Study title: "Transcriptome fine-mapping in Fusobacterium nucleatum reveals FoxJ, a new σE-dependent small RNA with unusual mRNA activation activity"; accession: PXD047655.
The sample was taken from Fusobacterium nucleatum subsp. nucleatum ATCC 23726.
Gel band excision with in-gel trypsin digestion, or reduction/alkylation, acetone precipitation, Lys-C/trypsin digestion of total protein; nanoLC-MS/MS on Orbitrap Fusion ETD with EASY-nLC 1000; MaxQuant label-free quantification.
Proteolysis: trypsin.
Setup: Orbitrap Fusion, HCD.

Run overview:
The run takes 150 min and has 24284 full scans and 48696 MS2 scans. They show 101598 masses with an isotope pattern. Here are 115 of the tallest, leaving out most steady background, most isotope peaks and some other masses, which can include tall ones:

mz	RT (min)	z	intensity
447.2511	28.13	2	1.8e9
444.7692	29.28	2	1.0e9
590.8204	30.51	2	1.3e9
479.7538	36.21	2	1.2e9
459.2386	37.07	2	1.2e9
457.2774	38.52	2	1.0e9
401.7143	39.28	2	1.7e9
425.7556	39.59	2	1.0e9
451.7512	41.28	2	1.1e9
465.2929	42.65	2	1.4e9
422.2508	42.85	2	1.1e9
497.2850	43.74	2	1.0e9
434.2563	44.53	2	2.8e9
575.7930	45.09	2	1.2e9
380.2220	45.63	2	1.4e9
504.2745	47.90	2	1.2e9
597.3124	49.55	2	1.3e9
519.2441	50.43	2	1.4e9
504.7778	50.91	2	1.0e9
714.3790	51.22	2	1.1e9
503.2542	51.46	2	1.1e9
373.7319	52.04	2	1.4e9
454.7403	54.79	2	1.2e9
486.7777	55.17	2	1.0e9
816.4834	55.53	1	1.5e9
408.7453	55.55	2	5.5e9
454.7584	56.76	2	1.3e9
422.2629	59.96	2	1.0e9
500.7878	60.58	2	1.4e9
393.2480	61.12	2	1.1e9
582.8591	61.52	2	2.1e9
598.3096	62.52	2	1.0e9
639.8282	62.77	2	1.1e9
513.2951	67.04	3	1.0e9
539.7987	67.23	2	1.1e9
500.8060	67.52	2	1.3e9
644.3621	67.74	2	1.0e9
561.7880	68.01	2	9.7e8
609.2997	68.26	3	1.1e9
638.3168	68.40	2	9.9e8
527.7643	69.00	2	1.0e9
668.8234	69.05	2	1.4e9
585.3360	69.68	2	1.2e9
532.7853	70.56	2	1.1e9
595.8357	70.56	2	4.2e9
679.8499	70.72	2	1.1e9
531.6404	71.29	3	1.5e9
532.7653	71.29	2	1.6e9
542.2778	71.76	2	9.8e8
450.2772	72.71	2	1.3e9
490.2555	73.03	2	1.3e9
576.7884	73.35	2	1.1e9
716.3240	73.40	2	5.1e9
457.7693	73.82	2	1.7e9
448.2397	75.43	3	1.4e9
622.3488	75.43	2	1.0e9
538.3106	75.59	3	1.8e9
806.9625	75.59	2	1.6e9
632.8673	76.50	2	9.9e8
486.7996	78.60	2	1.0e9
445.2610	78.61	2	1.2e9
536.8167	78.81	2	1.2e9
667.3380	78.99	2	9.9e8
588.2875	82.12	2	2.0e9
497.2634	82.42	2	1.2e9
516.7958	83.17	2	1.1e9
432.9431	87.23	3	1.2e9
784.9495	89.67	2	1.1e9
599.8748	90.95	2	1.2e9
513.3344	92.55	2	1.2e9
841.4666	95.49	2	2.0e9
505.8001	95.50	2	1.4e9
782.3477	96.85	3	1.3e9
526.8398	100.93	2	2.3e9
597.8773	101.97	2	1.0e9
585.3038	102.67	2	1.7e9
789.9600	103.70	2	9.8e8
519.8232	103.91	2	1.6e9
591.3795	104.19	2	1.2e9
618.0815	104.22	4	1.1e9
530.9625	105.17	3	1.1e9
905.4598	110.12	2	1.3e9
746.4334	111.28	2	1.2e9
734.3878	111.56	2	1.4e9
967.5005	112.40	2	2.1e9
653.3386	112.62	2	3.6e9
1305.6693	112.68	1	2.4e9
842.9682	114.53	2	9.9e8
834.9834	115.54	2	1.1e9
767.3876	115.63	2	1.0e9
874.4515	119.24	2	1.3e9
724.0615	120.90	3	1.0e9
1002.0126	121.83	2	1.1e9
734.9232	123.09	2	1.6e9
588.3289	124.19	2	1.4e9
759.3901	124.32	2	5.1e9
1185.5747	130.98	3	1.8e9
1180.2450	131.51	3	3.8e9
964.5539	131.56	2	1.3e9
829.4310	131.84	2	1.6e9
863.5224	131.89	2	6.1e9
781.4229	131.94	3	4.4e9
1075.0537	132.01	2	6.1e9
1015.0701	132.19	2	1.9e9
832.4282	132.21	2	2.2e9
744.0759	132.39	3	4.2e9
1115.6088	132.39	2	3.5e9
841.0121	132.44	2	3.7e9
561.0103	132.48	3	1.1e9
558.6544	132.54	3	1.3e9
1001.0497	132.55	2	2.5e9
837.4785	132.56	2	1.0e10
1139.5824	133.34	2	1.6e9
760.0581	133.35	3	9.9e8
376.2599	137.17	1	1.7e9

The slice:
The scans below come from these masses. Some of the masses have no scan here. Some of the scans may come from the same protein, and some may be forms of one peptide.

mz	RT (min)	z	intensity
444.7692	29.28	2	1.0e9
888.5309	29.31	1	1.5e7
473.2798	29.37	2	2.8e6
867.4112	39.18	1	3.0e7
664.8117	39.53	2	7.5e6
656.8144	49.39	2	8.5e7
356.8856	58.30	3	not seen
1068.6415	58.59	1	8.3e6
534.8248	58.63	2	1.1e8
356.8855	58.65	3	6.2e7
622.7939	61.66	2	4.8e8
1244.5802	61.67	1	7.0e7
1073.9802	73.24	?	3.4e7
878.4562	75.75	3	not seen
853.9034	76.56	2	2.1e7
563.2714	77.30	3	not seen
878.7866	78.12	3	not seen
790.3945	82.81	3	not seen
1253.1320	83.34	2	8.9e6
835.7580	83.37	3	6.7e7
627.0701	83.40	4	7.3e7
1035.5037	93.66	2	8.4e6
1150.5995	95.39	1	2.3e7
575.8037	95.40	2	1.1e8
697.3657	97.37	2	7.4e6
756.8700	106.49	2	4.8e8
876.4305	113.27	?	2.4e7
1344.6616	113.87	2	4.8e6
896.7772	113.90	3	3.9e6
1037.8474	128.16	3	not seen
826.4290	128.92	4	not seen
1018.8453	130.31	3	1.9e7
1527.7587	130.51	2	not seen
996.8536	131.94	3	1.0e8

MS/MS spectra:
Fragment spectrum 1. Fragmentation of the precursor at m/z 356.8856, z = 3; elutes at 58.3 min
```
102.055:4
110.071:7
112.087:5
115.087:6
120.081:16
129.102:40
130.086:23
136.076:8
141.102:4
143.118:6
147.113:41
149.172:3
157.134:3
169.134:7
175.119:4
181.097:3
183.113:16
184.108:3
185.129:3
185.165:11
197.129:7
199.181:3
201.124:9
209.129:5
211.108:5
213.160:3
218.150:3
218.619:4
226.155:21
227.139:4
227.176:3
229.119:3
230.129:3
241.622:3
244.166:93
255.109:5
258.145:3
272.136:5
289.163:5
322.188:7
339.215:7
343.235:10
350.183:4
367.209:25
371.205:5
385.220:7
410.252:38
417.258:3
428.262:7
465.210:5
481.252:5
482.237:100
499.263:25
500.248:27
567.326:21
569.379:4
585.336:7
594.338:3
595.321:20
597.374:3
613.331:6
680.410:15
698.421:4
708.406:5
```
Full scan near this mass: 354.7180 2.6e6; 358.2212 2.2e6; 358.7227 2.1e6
First choice: EVRDILVPK (very strong)
Source protein: Pyruvate synthase (nifJ, D5RD18)
Peak annotations: 102.06 = a1; 112.09 = Imm-R-NH3; 129.10 = y1-H2O; 130.09 = y1-NH3; 147.11 = y1; 169.13 = internal-VP-CO; 184.11 = b3-H2O 2+; 185.17 = internal-LV-CO; 197.13 = internal-VP; 199.18 = internal-IL-CO; 201.12 = a2; 211.11 = b2-H2O; 213.16 = internal-LV; 226.16 = y2-H2O; 227.14 = y2-NH3; 227.18 = internal-IL; 229.12 = b2; 241.62 = b4-H2O 2+; 244.17 = y2; 272.14 = internal-RD; 343.24 = y3; 367.21 = b3-H2O; 371.21 = internal-VRD; 385.22 = b3; 482.24 = b4-H2O; 500.25 = b4; 585.34 = a5; 595.32 = b5-H2O; 613.33 = b5; 708.41 = b6-H2O

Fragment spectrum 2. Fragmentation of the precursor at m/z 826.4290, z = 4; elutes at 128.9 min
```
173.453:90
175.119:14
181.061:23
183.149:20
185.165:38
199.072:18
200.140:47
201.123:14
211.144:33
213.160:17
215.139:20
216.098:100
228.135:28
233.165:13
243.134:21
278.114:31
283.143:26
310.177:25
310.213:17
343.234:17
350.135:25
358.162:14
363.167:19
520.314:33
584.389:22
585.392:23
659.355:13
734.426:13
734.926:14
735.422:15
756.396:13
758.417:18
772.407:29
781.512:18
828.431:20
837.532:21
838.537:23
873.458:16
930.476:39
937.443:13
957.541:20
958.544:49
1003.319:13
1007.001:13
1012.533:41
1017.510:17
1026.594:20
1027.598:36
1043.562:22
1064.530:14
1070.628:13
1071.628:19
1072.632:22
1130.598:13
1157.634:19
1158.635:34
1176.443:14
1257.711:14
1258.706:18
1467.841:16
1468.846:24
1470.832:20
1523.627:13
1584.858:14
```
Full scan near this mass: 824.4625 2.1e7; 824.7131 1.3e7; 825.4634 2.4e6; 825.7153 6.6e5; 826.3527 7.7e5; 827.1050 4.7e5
First choice: NIFGQVYNQLIEDIAN[Deamidated]ETVKPEEPVKGEK (very weak)
Source protein: peptidylprolyl isomerase (HMPREF0397_1431, D5RDZ6), if the peptide is right
Peak annotations: 200.14 = a2; 228.14 = b2; 659.36 = b6; 828.43 = y15 2+; 1007.00 = y18 2+; 1012.53 = y9; 1064.53 = b9

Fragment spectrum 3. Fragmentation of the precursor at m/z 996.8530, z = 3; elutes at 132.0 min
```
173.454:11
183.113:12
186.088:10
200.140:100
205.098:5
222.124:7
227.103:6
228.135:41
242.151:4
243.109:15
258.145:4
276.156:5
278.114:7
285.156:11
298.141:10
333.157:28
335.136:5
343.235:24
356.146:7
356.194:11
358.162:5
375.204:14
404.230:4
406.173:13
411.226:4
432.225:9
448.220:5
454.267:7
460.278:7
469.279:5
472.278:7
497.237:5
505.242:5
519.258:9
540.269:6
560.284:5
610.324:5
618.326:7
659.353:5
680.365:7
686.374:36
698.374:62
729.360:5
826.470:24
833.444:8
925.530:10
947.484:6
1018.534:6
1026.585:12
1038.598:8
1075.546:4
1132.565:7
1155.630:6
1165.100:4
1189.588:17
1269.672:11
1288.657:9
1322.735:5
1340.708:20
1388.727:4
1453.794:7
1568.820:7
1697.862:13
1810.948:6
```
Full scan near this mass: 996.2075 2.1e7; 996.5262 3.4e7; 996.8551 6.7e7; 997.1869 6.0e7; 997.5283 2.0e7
First choice: NIFGQVYNQLIEDIANETVKPEEPVK via the M+1 peak (very strong)
Source protein: peptidylprolyl isomerase (HMPREF0397_1431, D5RDZ6)
Peak annotations: 186.09 = internal-GQ; 200.14 = a2; 205.10 = internal-FG; 227.10 = internal-PE; 228.14 = b2; 242.15 = internal-QL; 243.11 = internal-NQ; 278.11 = internal-YN; 285.16 = internal-GQV; 333.16 = internal-FGQ; 343.24 = y3; 356.15 = internal-PEE; 356.19 = internal-NQL; 358.16 = internal-IED; 375.20 = b3; 404.23 = a4; 406.17 = internal-YNQ; 432.23 = b4; 448.22 = internal-GQVY; 454.27 = y4-H2O; 469.28 = internal-NQLI; 472.28 = y4; 505.24 = internal-QVYN; 519.26 = internal-YNQL; 560.28 = b5; 659.35 = b6; 680.37 = y6-H2O; 698.37 = y6; 826.47 = y7; 925.53 = y8; 1026.59 = y9; 1155.63 = y10; 1165.10 = y20 2+; 1269.67 = y11; 1340.71 = y12; 1453.79 = y13; 1568.82 = y14; 1697.86 = y15; 1810.95 = y16

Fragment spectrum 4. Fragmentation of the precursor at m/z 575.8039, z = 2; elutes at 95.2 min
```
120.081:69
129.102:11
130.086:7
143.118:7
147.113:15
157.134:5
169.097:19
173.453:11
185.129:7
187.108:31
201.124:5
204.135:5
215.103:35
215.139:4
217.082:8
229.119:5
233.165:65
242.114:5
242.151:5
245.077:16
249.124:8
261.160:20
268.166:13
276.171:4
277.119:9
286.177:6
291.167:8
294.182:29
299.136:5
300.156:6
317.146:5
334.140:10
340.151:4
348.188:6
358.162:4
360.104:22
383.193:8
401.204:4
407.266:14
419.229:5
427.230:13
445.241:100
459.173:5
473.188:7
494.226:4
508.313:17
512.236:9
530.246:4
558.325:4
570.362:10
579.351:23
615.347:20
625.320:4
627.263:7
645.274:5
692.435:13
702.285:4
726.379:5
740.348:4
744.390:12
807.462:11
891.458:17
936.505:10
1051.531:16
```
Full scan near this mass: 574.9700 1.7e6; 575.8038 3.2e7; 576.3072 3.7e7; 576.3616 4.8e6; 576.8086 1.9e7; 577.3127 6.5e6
First choice: VDEDIATLFK (very strong)
Source protein: Pyruvate synthase (nifJ, D5RD18)
Peak annotations: 120.08 = Imm-F; 129.10 = y1-H2O; 130.09 = y1-NH3; 147.11 = y1; 187.11 = a2; 215.10 = b2; 268.17 = internal-IAT-H2O; 276.17 = y2-H2O; 286.18 = internal-IAT; 294.18 = y2; 300.16 = internal-DIA; 340.15 = internal-EDI-H2O; 358.16 = internal-EDI; 360.10 = internal-DED; 401.20 = internal-DIAT; 407.27 = y3; 459.17 = b4; 473.19 = internal-DEDI; 508.31 = y4; 579.35 = y5; 692.44 = y6; 807.46 = y7; 936.51 = y8; 1051.53 = y9
Further peaks fit a co-eluting peptide: FLFEGLPGSGK (2+, m/z 576.31): 204.14 = y2; 261.16 = b2; 291.17 = y3; 348.19 = y4; 445.24 = y5; 558.33 = y6; 615.35 = y7; 744.39 = y8; 891.46 = y9

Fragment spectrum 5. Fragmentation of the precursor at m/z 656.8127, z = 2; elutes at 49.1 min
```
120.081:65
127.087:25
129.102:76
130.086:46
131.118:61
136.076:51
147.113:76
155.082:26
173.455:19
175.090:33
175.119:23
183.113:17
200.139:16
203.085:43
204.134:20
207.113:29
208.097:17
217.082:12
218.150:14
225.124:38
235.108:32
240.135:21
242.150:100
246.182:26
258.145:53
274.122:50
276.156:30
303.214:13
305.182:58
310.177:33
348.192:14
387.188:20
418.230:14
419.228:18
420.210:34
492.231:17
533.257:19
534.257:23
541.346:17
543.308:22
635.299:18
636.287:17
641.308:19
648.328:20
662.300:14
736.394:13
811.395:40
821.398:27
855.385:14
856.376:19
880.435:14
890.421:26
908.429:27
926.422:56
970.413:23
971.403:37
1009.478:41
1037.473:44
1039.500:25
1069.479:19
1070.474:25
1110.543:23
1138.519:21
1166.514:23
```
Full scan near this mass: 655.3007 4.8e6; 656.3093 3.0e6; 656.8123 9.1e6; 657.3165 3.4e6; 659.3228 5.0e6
First choice: RMAALDYSEEK (very strong)
Source protein: Pyruvate synthase (nifJ, D5RD18)
Peak annotations: 129.10 = y1-H2O; 130.09 = y1-NH3; 136.08 = Imm-Y; 147.11 = y1; 258.15 = y2-H2O; 274.12 = internal-MAA; 276.16 = y2; 387.19 = y3-H2O; 492.23 = y4; 543.31 = b5; 641.31 = b6-NH3; 821.40 = b7; 880.44 = a8; 890.42 = b8-H2O; 908.43 = b8; 1009.48 = a9; 1037.47 = b9; 1138.52 = y10-H2O; 1166.51 = b10

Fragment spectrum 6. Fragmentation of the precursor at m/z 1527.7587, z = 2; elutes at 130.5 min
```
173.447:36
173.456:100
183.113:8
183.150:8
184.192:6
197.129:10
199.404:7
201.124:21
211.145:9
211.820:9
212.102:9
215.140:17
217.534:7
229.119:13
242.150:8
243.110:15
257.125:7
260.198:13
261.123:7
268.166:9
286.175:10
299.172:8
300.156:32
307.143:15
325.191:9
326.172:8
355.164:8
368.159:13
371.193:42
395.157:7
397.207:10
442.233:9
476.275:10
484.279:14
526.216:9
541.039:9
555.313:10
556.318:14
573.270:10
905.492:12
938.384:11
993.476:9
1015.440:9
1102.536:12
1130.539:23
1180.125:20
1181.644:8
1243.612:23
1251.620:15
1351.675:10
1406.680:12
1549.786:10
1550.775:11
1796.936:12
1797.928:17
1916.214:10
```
First choice: DLAAIAMSYGHIYVAQVSMGANQQQFIK (strong)
Source protein: Pyruvate synthase (nifJ, D5RD18)
Peak annotations: 201.12 = a2; 229.12 = b2; 243.11 = internal-GAN; 260.20 = y2; 299.17 = internal-VAQ; 300.16 = b3; 371.19 = b4; 484.28 = b5; 555.31 = b6; 905.49 = y7; 993.48 = b10; 1102.54 = a11; 1130.54 = b11; 1243.61 = b12; 1251.62 = y11; 1406.68 = b13; 1549.79 = y14

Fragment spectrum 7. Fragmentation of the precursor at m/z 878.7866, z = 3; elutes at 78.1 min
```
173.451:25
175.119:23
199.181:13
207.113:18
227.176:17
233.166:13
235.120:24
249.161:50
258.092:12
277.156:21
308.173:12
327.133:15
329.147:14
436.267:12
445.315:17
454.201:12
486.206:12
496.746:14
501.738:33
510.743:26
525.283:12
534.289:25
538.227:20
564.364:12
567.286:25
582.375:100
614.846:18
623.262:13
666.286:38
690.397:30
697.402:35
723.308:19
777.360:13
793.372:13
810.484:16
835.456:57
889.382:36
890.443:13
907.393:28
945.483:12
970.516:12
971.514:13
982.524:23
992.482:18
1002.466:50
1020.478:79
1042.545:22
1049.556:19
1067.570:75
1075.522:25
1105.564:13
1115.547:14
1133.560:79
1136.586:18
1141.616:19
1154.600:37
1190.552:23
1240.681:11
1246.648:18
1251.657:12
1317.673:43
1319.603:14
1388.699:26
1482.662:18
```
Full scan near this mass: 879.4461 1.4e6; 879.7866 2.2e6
First choice: EAEAHQGPSIIIAYSPC[Carbamidomethyl]IN[Deamidated]HGIKK (very strong)
Source protein: Pyruvate synthase (nifJ, D5RD18)
Peak annotations: 199.18 = internal-II-CO; 227.18 = internal-II; 258.09 = internal-PC[Carbamidomethyl]; 308.17 = internal-HGI; 436.27 = internal-HGIK; 445.32 = y4; 454.20 = b9 2+; 486.21 = internal-PC[Carbamidomethyl]IN[Deamidated]; 501.74 = b10-H2O 2+; 510.74 = b10 2+; 534.29 = y9 2+; 538.23 = b5; 567.29 = b11 2+; 582.38 = y5; 623.26 = internal-PC[Carbamidomethyl]IN[Deamidated]H; 666.29 = b6; 697.40 = y6; 723.31 = b7; 810.48 = y7; 889.38 = b9-H2O; 907.39 = b9; 970.52 = y8; 971.51 = y8 13C; 992.48 = a10; 1002.47 = b10-H2O; 1020.48 = b10; 1067.57 = y9; 1105.56 = a11; 1115.55 = b11-H2O; 1133.56 = b11; 1136.59 = y10-H2O; 1154.60 = y10; 1246.65 = b12; 1317.67 = b13; 1388.70 = y12

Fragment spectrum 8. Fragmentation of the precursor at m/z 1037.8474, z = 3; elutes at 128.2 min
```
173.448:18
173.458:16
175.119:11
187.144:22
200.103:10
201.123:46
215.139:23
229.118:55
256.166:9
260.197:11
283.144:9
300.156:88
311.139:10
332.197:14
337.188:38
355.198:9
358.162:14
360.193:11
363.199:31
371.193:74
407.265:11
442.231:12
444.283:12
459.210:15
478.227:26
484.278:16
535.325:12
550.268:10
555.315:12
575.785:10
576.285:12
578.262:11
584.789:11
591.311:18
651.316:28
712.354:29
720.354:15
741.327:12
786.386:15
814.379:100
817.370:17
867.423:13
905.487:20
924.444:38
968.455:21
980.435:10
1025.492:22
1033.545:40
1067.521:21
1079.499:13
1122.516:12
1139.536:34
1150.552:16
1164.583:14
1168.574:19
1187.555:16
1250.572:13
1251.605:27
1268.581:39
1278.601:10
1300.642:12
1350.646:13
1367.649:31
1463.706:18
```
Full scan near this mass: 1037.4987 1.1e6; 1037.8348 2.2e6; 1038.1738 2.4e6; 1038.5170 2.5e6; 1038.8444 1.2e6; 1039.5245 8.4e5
Relative to scan 6, the neutral mass is about 57.02 Da heavier. Shared peaks include scan 6's b2, b3, b4, b5, b6, y2 and y7. Shifted by that mass: scan 6's b11 to 1187.56, b12 to 1300.64, b13 to 1463.71.
First choice: DLAAIAMSYGH[Carbamidomethyl]IYVAQVSMGANQQQFIK (moderate)
Source protein: Pyruvate synthase (nifJ, D5RD18), if the peptide is right
Peak annotations: 201.12 = a2; 229.12 = b2; 256.17 = internal-LAA; 260.20 = y2; 300.16 = b3; 332.20 = y5 2+; 371.19 = b4; 407.27 = y3; 484.28 = b5; 535.33 = y4; 555.32 = b6; 905.49 = y7; 1033.55 = y9; 1164.58 = y10; 1187.56 = b11; 1300.64 = b12; 1463.71 = b13

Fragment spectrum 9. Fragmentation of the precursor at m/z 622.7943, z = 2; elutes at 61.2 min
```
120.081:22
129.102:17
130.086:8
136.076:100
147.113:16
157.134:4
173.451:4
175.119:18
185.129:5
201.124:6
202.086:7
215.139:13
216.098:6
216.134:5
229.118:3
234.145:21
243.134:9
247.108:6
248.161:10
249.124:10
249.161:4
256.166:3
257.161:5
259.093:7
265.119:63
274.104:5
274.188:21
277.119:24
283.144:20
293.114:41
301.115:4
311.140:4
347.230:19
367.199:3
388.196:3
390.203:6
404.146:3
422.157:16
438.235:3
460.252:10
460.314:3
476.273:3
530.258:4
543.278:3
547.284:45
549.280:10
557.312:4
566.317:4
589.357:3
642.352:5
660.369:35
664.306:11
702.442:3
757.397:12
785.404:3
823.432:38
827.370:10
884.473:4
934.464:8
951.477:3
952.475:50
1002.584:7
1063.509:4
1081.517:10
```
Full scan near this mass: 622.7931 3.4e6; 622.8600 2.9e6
First choice: YEEYLSGEVR (very strong)
Source protein: Pyruvate synthase (nifJ, D5RD18)
Peak annotations: 136.08 = Imm-Y; 175.12 = y1; 201.12 = internal-LS; 229.12 = internal-EV; 257.16 = y2-NH3; 259.09 = internal-EE; 265.12 = a2; 274.10 = internal-SGE; 274.19 = y2; 293.11 = b2; 404.15 = b3-H2O; 422.16 = b3; 460.25 = y4; 530.26 = y5-NH3; 547.28 = y5; 642.35 = y6-H2O; 660.37 = y6; 823.43 = y7; 934.46 = y8-H2O; 952.48 = y8; 1063.51 = y9-H2O; 1081.52 = y9

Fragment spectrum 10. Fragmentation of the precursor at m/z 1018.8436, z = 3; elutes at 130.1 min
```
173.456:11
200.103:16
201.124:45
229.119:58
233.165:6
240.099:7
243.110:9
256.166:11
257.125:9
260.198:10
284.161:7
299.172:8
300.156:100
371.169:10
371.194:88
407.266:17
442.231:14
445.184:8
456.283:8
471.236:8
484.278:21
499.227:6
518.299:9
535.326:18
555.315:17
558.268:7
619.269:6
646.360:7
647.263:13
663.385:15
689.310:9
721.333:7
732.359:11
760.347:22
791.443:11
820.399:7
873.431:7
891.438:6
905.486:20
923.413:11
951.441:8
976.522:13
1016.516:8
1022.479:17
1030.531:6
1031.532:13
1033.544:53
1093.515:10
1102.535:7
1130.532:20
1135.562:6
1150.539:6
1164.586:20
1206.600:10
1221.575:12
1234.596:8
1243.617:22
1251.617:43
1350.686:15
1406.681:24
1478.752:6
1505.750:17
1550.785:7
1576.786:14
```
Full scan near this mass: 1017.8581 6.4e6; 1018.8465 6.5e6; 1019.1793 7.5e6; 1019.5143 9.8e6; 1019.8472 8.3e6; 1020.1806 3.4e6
Same neutral mass as scan 6, at another charge and at about the same time. Shared peaks include scan 6's b5, b6, b11, b12, b13, y2, y7 and y11.
First choice: DLAAIAMSYGHIYVAQVSMGANQQQFIK (very strong)
Source protein: Pyruvate synthase (nifJ, D5RD18)
Peak annotations: 200.10 = internal-AQ; 201.12 = a2; 229.12 = b2; 243.11 = internal-NQ; 256.17 = internal-LAA; 257.13 = internal-QQ; 260.20 = y2; 299.17 = internal-VAQ; 300.16 = b3; 371.17 = internal-NQQ; 371.19 = b4; 407.27 = y3; 445.18 = internal-SYGH; 456.28 = a5; 471.24 = internal-YGHI; 484.28 = b5; 499.23 = internal-NQQQ; 518.30 = y4-NH3; 535.33 = y4; 555.32 = b6; 646.36 = y5-NH3; 663.39 = y5; 791.44 = y6; 905.49 = y7; 976.52 = y8; 1016.52 = y9-NH3; 1031.53 = y18 2+; 1033.54 = y9; 1102.54 = a11; 1130.53 = b11; 1164.59 = y10; 1234.60 = y11-NH3; 1243.62 = b12; 1251.62 = y11; 1350.69 = y12; 1406.68 = b13; 1478.75 = y13; 1505.75 = b14; 1576.79 = b15

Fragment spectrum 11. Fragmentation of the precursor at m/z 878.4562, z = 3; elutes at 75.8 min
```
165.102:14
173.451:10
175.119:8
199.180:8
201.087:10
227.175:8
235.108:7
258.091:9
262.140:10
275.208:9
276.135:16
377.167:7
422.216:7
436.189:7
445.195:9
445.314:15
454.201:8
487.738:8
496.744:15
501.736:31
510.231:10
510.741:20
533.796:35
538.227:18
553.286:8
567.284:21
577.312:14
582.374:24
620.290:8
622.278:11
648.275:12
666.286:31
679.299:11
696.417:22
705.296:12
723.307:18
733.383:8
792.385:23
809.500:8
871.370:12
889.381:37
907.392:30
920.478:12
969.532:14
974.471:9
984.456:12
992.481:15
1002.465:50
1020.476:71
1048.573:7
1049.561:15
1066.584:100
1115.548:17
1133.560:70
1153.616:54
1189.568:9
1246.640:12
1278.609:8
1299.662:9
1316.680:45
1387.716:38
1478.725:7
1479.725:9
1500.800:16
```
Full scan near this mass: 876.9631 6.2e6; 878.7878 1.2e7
Compared with scan 7, the neutral mass is about 0.99 Da lighter. Shared peaks include that scan's b9 2+, b10, b10 2+, b11, b11 2+, b12, y4 and y5. Shifted by that mass, divided by the ion's charge: scan 7's y6 to 696.42, y7 to 809.50, y8 to 969.53, y9 to 1066.58, y9 2+ to 533.80.
First choice: EAEAHQGPSIIIAYSPC[Carbamidomethyl]INHGIKK (very strong)
Source protein: Pyruvate synthase (nifJ, D5RD18)
Peak annotations: 199.18 = internal-II-CO; 201.09 = b2; 227.18 = internal-II; 235.11 = internal-AY; 258.09 = internal-PC[Carbamidomethyl]; 275.21 = y2; 422.22 = internal-INHG; 445.20 = b9-H2O 2+; 445.31 = y4; 454.20 = b9 2+; 501.74 = b10-H2O 2+; 510.23 = a5; 510.74 = b10 2+; 533.80 = y9 2+; 538.23 = b5; 567.28 = b11 2+; 577.31 = y10 2+; 582.37 = y5; 622.28 = internal-PC[Carbamidomethyl]INH; 648.28 = b6-H2O; 666.29 = b6; 679.30 = internal-PC[Carbamidomethyl]INHG; 696.42 = y6; 705.30 = b7-H2O; 723.31 = b7; 809.50 = y7; 889.38 = b9-H2O; 907.39 = b9; 969.53 = y8; 992.48 = a10; 1002.47 = b10-H2O; 1020.48 = b10; 1048.57 = y19 2+; 1049.56 = y9-NH3; 1066.58 = y9; 1115.55 = b11-H2O; 1133.56 = b11; 1153.62 = y10; 1246.64 = b12; 1299.66 = b13-H2O; 1316.68 = y11; 1387.72 = y12; 1500.80 = y13

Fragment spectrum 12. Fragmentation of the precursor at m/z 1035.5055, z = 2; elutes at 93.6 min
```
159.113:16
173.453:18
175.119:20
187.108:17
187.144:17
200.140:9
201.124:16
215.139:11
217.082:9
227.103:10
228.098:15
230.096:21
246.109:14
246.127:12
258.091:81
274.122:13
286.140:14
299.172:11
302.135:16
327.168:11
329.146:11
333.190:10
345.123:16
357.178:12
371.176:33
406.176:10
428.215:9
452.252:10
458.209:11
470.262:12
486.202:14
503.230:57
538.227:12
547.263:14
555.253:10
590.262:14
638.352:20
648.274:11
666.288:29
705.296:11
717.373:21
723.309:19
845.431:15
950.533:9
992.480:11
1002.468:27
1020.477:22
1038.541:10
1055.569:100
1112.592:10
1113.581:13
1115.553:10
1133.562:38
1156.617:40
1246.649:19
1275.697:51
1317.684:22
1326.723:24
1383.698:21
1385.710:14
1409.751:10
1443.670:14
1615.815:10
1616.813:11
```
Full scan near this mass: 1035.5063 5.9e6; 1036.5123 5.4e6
Relative to scan 11, the neutral mass is about 563.35 Da lighter. The peaks in common include that scan's b5, b6, b7, b10, b11 and b12. Shifted by that mass: scan 11's y8 to 406.18 (y3 here), y9 to 503.23 (y4 here), y10 to 590.26 (y5 here).
First choice: EAEAHQGPSIIIAYSPC[Carbamidomethyl]IN (very strong)
Source protein: Pyruvate synthase (nifJ, D5RD18)
Peak annotations: 302.14 = a3; 345.12 = internal-SPC[Carbamidomethyl]; 371.18 = internal-PC[Carbamidomethyl]I; 406.18 = y3; 458.21 = internal-SPC[Carbamidomethyl]I; 486.20 = y4-NH3; 503.23 = y4; 538.23 = b5; 590.26 = y5; 648.27 = b6-H2O; 666.29 = b6; 705.30 = b7-H2O; 723.31 = b7; 992.48 = a10; 1002.47 = b10-H2O; 1020.48 = b10; 1115.55 = b11-H2O; 1133.56 = b11; 1246.65 = b12; 1317.68 = b13

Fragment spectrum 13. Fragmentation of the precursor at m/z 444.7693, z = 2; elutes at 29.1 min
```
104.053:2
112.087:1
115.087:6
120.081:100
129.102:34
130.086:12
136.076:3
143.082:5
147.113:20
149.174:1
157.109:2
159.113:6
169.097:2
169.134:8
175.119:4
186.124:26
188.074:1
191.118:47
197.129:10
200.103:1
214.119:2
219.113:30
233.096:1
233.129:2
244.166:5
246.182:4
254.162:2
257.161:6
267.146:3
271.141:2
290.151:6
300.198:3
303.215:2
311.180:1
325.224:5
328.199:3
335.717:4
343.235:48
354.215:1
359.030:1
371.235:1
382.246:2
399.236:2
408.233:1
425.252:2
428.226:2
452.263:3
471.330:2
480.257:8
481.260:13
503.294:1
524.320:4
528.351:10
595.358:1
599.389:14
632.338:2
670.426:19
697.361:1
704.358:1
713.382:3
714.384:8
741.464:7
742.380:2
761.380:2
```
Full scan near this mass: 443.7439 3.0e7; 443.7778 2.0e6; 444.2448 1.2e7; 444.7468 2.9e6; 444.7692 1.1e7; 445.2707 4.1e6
First choice: FAAAGKPVK (very strong)
Source protein: Pyruvate synthase (nifJ, D5RD18)
Peak annotations: 115.09 = internal-AA-CO; 120.08 = Imm-F; 129.10 = y1-H2O; 130.09 = y1-NH3; 143.08 = internal-AA; 147.11 = y1; 169.13 = internal-PV-CO; 186.12 = internal-GK; 191.12 = a2; 197.13 = internal-PV; 200.10 = internal-AAG; 214.12 = internal-AAA; 219.11 = b2; 246.18 = y2; 257.16 = internal-AGK; 271.14 = internal-AAAG; 290.15 = b3; 300.20 = y6 2+; 325.22 = y3-H2O; 328.20 = internal-AAGK; 335.72 = y7 2+; 343.24 = y3; 354.22 = internal-AGKP; 371.24 = y8 2+; 382.25 = internal-GKPV; 471.33 = y4; 528.35 = y5; 599.39 = y6; 670.43 = y7; 741.46 = y8

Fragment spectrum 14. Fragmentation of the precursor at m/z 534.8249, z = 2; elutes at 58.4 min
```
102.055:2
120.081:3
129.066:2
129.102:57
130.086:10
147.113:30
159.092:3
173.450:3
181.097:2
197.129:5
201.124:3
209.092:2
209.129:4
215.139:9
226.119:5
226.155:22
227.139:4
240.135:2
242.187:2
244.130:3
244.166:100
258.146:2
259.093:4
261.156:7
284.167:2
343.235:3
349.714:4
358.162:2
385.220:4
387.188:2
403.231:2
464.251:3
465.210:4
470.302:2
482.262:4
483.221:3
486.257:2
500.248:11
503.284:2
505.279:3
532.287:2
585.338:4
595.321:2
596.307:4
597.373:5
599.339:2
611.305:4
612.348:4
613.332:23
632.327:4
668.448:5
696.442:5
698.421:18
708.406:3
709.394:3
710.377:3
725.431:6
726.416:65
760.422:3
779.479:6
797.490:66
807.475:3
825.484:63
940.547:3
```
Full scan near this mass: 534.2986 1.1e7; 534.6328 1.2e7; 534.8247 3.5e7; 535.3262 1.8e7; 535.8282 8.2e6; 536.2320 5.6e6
The same neutral mass as scan 1, at another charge and at about the same time. The peaks in common include scan 1's b3, b4, b5, y1, y2 and y3.
First choice: EVRDILVPK (very strong)
Source protein: Pyruvate synthase (nifJ, D5RD18)
Peak annotations: 102.06 = a1; 129.10 = y1-H2O; 130.09 = y1-NH3; 147.11 = y1; 197.13 = internal-VP; 201.12 = a2; 226.16 = y2-H2O; 227.14 = y2-NH3; 244.17 = y2; 343.24 = y3; 385.22 = b3; 470.30 = y8 2+; 483.22 = b4-NH3; 500.25 = b4; 585.34 = a5; 595.32 = b5-H2O; 596.31 = b5-NH3; 613.33 = b5; 698.42 = a6; 708.41 = b6-H2O; 709.39 = b6-NH3; 726.42 = b6; 797.49 = a7; 807.48 = b7-H2O; 825.48 = b7

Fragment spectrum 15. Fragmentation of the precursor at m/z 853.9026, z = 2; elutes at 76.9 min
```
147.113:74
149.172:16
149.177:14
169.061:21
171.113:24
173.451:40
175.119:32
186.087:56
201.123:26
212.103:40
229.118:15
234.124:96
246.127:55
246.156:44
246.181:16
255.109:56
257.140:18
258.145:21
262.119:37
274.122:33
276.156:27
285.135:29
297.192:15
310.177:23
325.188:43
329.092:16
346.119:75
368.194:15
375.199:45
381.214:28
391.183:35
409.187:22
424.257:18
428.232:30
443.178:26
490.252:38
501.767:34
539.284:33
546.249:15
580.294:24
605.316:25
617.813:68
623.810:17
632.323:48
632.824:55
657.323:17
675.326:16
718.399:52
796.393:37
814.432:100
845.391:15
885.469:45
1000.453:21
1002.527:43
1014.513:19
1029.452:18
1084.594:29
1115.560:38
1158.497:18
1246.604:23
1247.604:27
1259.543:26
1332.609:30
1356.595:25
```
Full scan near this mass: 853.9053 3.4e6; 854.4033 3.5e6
First choice: DIEDERQAIFDEAR (very strong)
Source protein: peptidylprolyl isomerase (HMPREF0397_1431, D5RDZ6)
Peak annotations: 175.12 = y1; 201.12 = a2; 229.12 = b2; 246.16 = y2; 375.20 = y3; 617.81 = y10 2+; 675.33 = y11 2+; 796.39 = y13 2+; 845.39 = prec-NH3 2+; 1332.61 = b11
Further peaks fit a co-eluting peptide: DSFPTEDEQFEAYK (2+, m/z 853.37): 147.11 = y1; 310.18 = y2; 381.21 = y3; 657.32 = y5; 1029.45 = y8; 1158.50 = y9; 1259.54 = y10; 1356.60 = y11

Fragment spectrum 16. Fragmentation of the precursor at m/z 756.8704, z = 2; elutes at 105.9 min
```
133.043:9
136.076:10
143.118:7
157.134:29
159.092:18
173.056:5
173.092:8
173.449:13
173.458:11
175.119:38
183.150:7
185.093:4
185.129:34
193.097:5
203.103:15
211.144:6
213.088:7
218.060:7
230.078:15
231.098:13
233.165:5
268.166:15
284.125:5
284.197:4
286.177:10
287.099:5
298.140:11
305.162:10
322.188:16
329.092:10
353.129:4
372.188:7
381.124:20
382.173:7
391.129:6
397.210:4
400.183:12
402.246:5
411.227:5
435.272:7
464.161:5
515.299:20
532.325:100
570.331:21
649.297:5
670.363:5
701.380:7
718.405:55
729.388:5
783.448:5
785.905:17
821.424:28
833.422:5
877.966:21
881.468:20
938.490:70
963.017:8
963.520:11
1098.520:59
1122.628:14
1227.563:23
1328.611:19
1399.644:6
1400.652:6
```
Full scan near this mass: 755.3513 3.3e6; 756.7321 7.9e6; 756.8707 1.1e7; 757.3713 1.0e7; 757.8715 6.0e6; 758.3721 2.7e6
First choice: LATEC[Carbamidomethyl]GYWPIFR (very strong)
Source protein: Pyruvate synthase (nifJ, D5RD18)
Peak annotations: 133.04 = Imm-C(cam); 136.08 = Imm-Y; 157.13 = a2; 159.09 = Imm-W; 173.09 = internal-AT; 175.12 = y1; 183.15 = internal-PI-CO; 185.13 = b2; 203.10 = internal-TE-CO; 211.14 = internal-PI; 213.09 = internal-TE-H2O; 218.06 = internal-C[Carbamidomethyl]G; 231.10 = internal-TE; 268.17 = b3-H2O; 286.18 = b3; 305.16 = y2-NH3; 322.19 = y2; 381.12 = internal-C[Carbamidomethyl]GY; 391.13 = internal-TEC[Carbamidomethyl]; 397.21 = b4-H2O; 435.27 = y3; 515.30 = y4-NH3; 532.33 = y4; 701.38 = y5-NH3; 718.41 = y5; 881.47 = y6; 938.49 = y7; 1098.52 = y8; 1227.56 = y9; 1328.61 = y10; 1399.64 = y11; 1400.65 = y11 13C

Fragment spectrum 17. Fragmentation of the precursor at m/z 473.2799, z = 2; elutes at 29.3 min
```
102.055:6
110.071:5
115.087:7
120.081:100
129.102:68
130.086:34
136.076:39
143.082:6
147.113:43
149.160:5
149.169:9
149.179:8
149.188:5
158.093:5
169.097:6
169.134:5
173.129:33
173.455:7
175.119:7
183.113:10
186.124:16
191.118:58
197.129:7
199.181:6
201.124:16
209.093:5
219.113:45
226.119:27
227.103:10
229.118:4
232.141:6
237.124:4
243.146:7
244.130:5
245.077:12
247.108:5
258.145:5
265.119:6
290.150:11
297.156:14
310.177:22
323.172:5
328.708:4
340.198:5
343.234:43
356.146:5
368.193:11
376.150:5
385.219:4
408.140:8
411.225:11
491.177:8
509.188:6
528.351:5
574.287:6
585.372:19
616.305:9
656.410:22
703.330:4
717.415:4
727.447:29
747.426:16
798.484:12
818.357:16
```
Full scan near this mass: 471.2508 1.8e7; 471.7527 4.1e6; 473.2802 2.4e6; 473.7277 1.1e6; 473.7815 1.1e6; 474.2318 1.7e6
Compared with scan 13, this peptide measures about 57.02 Da heavier. The peaks in common include scan 13's b2, b3, y1 and y3. Moved by the same mass, divided by the ion's charge: that scan's y4 to 528.35, y5 to 585.37, y6 to 656.41, y6 2+ to 328.71, y7 to 727.45.
First choice: FAAAGK[Carbamidomethyl]PVK (strong)
Source protein: Pyruvate synthase (nifJ, D5RD18)
Peak annotations: 115.09 = internal-AA-CO; 120.08 = Imm-F; 129.10 = y1-H2O; 130.09 = y1-NH3; 143.08 = internal-AA; 147.11 = y1; 169.13 = internal-PV-CO; 191.12 = a2; 197.13 = internal-PV; 219.11 = b2; 243.15 = internal-GK[Carbamidomethyl]; 290.15 = b3; 328.71 = y6 2+; 340.20 = internal-GK[Carbamidomethyl]P; 343.23 = y3; 385.22 = internal-AAGK[Carbamidomethyl]; 528.35 = y4; 585.37 = y5; 656.41 = y6; 727.45 = y7; 798.48 = y8

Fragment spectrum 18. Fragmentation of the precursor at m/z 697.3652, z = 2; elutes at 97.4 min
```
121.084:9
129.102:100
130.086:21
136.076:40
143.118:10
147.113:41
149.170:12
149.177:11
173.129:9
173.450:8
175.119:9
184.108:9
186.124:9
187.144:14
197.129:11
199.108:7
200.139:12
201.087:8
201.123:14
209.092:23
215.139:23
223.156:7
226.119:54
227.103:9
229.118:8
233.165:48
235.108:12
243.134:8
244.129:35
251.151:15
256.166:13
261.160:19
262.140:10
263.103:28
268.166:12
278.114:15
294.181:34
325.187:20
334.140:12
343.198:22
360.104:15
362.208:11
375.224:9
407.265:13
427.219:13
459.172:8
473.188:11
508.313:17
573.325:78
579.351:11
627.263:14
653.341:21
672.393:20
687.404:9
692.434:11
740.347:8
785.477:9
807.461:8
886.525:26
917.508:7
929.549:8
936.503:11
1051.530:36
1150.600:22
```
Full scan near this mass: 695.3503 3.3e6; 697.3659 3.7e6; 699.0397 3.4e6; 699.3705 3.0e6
Compared with scan 4, the neutral mass is about 243.12 Da heavier. The peaks in common include scan 4's y2, y3, y4, y5, y6, y7, y8 and y9.
First choice: DKVDEDIATLFK (very strong)
Source protein: Pyruvate synthase (nifJ, D5RD18)
Peak annotations: 129.10 = y1-H2O; 130.09 = y1-NH3; 147.11 = y1; 226.12 = b2-H2O; 227.10 = b2-NH3; 244.13 = b2; 294.18 = y2; 325.19 = b3-H2O; 343.20 = b3; 360.10 = internal-DED; 362.21 = internal-TLF; 407.27 = y3; 459.17 = internal-VDED; 473.19 = internal-DEDI; 508.31 = y4; 579.35 = y5; 692.43 = y6; 807.46 = y7; 936.50 = y8; 1051.53 = y9; 1150.60 = y10

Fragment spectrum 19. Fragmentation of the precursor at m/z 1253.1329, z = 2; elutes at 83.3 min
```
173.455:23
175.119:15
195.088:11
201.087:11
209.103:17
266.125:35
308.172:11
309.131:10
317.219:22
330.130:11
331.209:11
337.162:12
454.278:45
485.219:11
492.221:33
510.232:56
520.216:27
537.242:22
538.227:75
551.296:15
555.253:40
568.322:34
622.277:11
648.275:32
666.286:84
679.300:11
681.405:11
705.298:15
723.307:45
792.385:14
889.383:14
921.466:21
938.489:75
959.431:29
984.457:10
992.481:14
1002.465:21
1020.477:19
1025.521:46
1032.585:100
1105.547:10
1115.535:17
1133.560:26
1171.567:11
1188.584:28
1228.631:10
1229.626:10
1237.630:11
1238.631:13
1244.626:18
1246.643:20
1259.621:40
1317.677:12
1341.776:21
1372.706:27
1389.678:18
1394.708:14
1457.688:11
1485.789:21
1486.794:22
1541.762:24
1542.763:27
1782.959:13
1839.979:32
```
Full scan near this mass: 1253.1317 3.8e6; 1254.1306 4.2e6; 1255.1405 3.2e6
Against scan 11, this peptide measures about 128.10 Da lighter. The peaks in common include scan 11's b2, b5, b6, b7, b10, b11 and b12. Shifted by that mass: that scan's y4 to 317.22 (y3 here), y5 to 454.28 (y4 here), y6 to 568.32 (y5 here), y7 to 681.41 (y6 here), y9 to 938.49 (y8 here).
First choice: EAEAHQGPSIIIAYSPC[Carbamidomethyl]INHGIK (very strong)
Source protein: Pyruvate synthase (nifJ, D5RD18)
Peak annotations: 195.09 = internal-HG; 201.09 = b2; 209.10 = internal-AH; 266.13 = internal-HQ; 308.17 = internal-HGI; 309.13 = internal-NHG; 317.22 = y3; 330.13 = b3; 337.16 = internal-AHQ; 454.28 = y4; 485.22 = internal-PC[Carbamidomethyl]IN; 510.23 = a5; 520.22 = b5-H2O; 538.23 = b5; 551.30 = y5-NH3; 568.32 = y5; 622.28 = internal-PC[Carbamidomethyl]INH; 648.28 = b6-H2O; 666.29 = b6; 679.30 = internal-PC[Carbamidomethyl]INHG; 681.41 = y6; 705.30 = b7-H2O; 723.31 = b7; 889.38 = b9-H2O; 921.47 = y8-NH3; 938.49 = y8; 992.48 = a10; 1002.47 = b10-H2O; 1020.48 = b10; 1025.52 = y9; 1133.56 = b11; 1171.57 = y10-NH3; 1188.58 = y10; 1228.63 = b12-H2O; 1229.63 = b12-NH3; 1244.63 = prec-NH3 2+; 1246.64 = b12; 1259.62 = y11; 1317.68 = b13; 1372.71 = y12; 1485.79 = y13; 1486.79 = y13 13C; 1782.96 = y16; 1839.98 = y17

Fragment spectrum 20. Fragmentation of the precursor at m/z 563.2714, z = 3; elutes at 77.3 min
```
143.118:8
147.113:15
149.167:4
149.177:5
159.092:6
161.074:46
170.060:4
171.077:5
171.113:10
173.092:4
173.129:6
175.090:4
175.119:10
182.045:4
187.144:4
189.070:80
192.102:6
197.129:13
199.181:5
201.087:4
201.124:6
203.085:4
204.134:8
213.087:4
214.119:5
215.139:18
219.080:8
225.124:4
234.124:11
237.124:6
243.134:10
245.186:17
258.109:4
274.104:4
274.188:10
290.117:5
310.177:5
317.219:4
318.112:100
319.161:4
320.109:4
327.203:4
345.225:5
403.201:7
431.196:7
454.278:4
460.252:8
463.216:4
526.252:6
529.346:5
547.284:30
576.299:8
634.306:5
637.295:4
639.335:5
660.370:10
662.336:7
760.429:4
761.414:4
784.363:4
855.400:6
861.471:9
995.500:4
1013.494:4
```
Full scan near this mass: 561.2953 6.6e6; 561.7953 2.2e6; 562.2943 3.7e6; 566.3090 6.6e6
Compared with scan 9, the neutral mass is about 443.22 Da heavier. Shared peaks include that scan's y1, y2, y4, y5 and y6.
First choice: WEKYEEYLSGEVR (moderate)
Source protein: Pyruvate synthase (nifJ, D5RD18), if the peptide is right
Peak annotations: 159.09 = Imm-W; 175.12 = y1; 274.19 = y2; 460.25 = y4; 547.28 = y5; 660.37 = y6

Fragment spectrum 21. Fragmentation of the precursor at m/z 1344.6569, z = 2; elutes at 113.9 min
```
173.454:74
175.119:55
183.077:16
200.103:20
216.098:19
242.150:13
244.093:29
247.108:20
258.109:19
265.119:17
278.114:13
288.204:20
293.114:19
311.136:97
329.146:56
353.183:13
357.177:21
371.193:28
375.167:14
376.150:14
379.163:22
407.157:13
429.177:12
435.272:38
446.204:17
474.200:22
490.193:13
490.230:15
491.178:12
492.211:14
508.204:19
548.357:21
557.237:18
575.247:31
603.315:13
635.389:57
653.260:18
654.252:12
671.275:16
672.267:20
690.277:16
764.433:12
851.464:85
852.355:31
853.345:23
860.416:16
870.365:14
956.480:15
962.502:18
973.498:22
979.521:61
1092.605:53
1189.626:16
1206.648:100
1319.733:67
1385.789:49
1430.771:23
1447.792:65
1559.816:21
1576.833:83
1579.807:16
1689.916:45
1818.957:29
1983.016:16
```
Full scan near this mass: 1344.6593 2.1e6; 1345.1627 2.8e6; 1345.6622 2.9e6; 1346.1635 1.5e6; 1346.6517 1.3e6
First choice: EAQYTNYEIEQLNLQSESLFIR (very strong)
Source protein: peptidylprolyl isomerase (HMPREF0397_1431, D5RDZ6)
Peak annotations: 175.12 = y1; 183.08 = b2-H2O; 200.10 = internal-AQ; 216.10 = internal-TN; 242.15 = internal-QL; 247.11 = internal-YT-H2O; 258.11 = internal-EQ; 265.12 = internal-YT; 278.11 = internal-NY; 288.20 = y2; 293.11 = internal-YE; 311.14 = b3-H2O; 329.15 = b3; 353.18 = internal-IEQ-H2O; 371.19 = internal-IEQ; 379.16 = internal-YTN; 407.16 = internal-NYE; 435.27 = y3; 474.20 = b4-H2O; 492.21 = b4; 508.20 = internal-TNYE; 548.36 = y4; 575.25 = b5-H2O; 635.39 = y5; 690.28 = b6-NH3; 764.43 = y6; 851.46 = y7; 852.36 = b7-H2O; 853.35 = b7-NH3; 870.37 = b7; 962.50 = y8-NH3; 979.52 = y8; 1092.61 = y9; 1189.63 = y10-NH3; 1206.65 = y10; 1319.73 = y11; 1430.77 = y12-NH3; 1447.79 = y12; 1559.82 = y13-NH3; 1576.83 = y13; 1689.92 = y14; 1818.96 = y15

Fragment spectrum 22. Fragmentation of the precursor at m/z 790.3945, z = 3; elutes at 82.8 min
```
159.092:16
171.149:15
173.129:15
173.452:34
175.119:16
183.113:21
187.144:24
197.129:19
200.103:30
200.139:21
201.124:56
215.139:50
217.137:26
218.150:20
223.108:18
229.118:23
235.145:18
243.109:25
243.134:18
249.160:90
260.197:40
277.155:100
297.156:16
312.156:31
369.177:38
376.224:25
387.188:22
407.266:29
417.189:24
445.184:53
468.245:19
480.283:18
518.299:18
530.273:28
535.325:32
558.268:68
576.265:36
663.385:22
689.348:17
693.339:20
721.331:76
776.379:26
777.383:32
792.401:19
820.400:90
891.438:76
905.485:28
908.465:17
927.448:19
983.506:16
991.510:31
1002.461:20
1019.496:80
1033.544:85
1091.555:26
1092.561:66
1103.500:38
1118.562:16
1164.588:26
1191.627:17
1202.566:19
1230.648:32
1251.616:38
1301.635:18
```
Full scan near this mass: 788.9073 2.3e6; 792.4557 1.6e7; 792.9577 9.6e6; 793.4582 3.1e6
First choice: SYGHIYVAQVSMGANQQQFIK (weak) or SYGHIYVAQVSMGANQQQFLK (weak)
Leucine and isoleucine cannot be told apart here.
Source protein: Pyruvate synthase (nifJ, D5RD18)
Peak annotations (top candidate): 223.11 = a2; 243.11 = internal-GAN; 260.20 = y2; 376.22 = internal-IYV; 407.27 = y3; 417.19 = a4; 445.18 = b4; 518.30 = y4-NH3; 530.27 = a5; 535.33 = y4; 558.27 = b5; 663.39 = y5; 693.34 = a6; 721.33 = b6; 792.40 = a7; 820.40 = b7; 891.44 = b8; 905.49 = y7; 1002.46 = b9-NH3; 1019.50 = b9; 1033.54 = y9; 1118.56 = b10; 1164.59 = y10; 1251.62 = y11

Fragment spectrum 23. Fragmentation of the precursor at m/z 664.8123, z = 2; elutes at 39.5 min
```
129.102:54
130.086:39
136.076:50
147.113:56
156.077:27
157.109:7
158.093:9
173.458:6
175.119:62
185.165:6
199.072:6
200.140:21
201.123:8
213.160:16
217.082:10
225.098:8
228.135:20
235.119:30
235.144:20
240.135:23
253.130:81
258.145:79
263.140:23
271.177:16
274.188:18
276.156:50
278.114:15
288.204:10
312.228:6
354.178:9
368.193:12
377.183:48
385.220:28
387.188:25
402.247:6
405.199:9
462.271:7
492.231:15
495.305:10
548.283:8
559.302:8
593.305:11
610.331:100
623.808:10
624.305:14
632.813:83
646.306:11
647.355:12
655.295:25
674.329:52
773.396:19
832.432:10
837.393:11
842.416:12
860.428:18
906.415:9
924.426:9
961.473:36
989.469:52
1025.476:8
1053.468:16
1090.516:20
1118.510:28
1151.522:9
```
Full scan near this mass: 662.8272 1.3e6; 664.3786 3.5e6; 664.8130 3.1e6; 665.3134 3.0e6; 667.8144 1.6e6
Relative to scan 5, this peptide measures about 16.00 Da heavier. Shared peaks include scan 5's y1, y2 and y4. Moved by the same mass: scan 5's b5 to 559.30, b7 to 837.39, b8 to 924.43, b9 to 1053.47.
First choice: RM[Oxidation]AALDYSEEK (very strong)
Source protein: Pyruvate synthase (nifJ, D5RD18)
Peak annotations: 129.10 = y1-H2O; 130.09 = y1-NH3; 136.08 = Imm-Y; 147.11 = y1; 258.15 = y2-H2O; 276.16 = y2; 387.19 = y3-H2O; 405.20 = y3; 492.23 = y4; 495.31 = b5-CH4SO; 559.30 = b5; 610.33 = b6-CH4SO; 632.81 = prec-CH4SO 2+; 655.30 = y5; 674.33 = b6; 773.40 = b7-CH4SO; 837.39 = b7; 860.43 = b8-CH4SO; 906.42 = b8-H2O; 924.43 = b8; 989.47 = b9-CH4SO; 1025.48 = y9; 1053.47 = b9; 1118.51 = b10-CH4SO

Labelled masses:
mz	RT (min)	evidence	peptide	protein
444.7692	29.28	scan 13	FAAAGKPVK	nifJ
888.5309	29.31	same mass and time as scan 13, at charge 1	FAAAGKPVK	nifJ
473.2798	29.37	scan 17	FAAAGK[Carbamidomethyl]PVK	nifJ
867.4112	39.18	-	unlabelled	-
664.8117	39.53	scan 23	RM[Oxidation]AALDYSEEK	nifJ
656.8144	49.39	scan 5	RMAALDYSEEK	nifJ
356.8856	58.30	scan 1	EVRDILVPK	nifJ
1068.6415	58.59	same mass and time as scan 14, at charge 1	EVRDILVPK	nifJ
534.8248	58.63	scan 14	EVRDILVPK	nifJ
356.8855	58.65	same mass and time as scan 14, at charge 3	EVRDILVPK	nifJ
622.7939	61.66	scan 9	YEEYLSGEVR	nifJ
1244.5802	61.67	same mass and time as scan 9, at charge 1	YEEYLSGEVR	nifJ
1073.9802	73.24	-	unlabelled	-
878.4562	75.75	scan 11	EAEAHQGPSIIIAYSPC[Carbamidomethyl]INHGIKK	nifJ
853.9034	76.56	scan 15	DIEDERQAIFDEAR	peptidylprolyl isomerase (D5RDZ6)
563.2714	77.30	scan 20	WEKYEEYLSGEVR (uncertain)	nifJ, if the peptide is right
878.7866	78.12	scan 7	EAEAHQGPSIIIAYSPC[Carbamidomethyl]IN[Deamidated]HGIKK	nifJ
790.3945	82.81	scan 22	SYGHIYVAQVSMGANQQQFIK (I or L uncertain)	nifJ
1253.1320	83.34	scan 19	EAEAHQGPSIIIAYSPC[Carbamidomethyl]INHGIK	nifJ
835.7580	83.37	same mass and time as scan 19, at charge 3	EAEAHQGPSIIIAYSPC[Carbamidomethyl]INHGIK	nifJ
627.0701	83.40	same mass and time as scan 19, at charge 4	EAEAHQGPSIIIAYSPC[Carbamidomethyl]INHGIK	nifJ
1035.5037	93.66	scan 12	EAEAHQGPSIIIAYSPC[Carbamidomethyl]IN	nifJ
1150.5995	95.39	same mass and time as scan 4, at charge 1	VDEDIATLFK	nifJ
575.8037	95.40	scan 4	VDEDIATLFK	nifJ
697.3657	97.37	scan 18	DKVDEDIATLFK	nifJ
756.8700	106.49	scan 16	LATEC[Carbamidomethyl]GYWPIFR	nifJ
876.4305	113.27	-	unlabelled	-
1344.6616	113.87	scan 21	EAQYTNYEIEQLNLQSESLFIR	peptidylprolyl isomerase (D5RDZ6)
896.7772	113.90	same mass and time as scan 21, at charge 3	EAQYTNYEIEQLNLQSESLFIR	peptidylprolyl isomerase (D5RDZ6)
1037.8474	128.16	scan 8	DLAAIAMSYGH[Carbamidomethyl]IYVAQVSMGANQQQFIK (uncertain)	nifJ, if the peptide is right
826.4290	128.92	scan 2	NIFGQVYNQLIEDIAN[Deamidated]ETVKPEEPVKGEK (only a guess)	peptidylprolyl isomerase (D5RDZ6), if the peptide is right
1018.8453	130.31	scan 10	DLAAIAMSYGHIYVAQVSMGANQQQFIK	nifJ
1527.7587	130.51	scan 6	DLAAIAMSYGHIYVAQVSMGANQQQFIK	nifJ
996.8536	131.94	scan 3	NIFGQVYNQLIEDIANETVKPEEPVK via the M+1 peak	peptidylprolyl isomerase (D5RDZ6)

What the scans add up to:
- Scans 1, 4, 5, 6, 7, 9, 10, 11, 12, 13, 14, 16, 17, 18, 19, 22 and 23: 12 peptides of Pyruvate synthase (nifJ, D5RD18). These scans cover residues 909-920, 934-942, 1022-1030, 1033-1060, 1064-1087, 1098-1109, 1134-1143 and 1175-1185 of its 1188 residues. Scans 8 and 20 may belong here too.
- Scans 3, 15 and 21: 3 peptides of peptidylprolyl isomerase (HMPREF0397_1431, D5RDZ6). These scans cover residues 17-38, 163-176 and 186-211 of its 227 residues. Scan 2 may belong here too.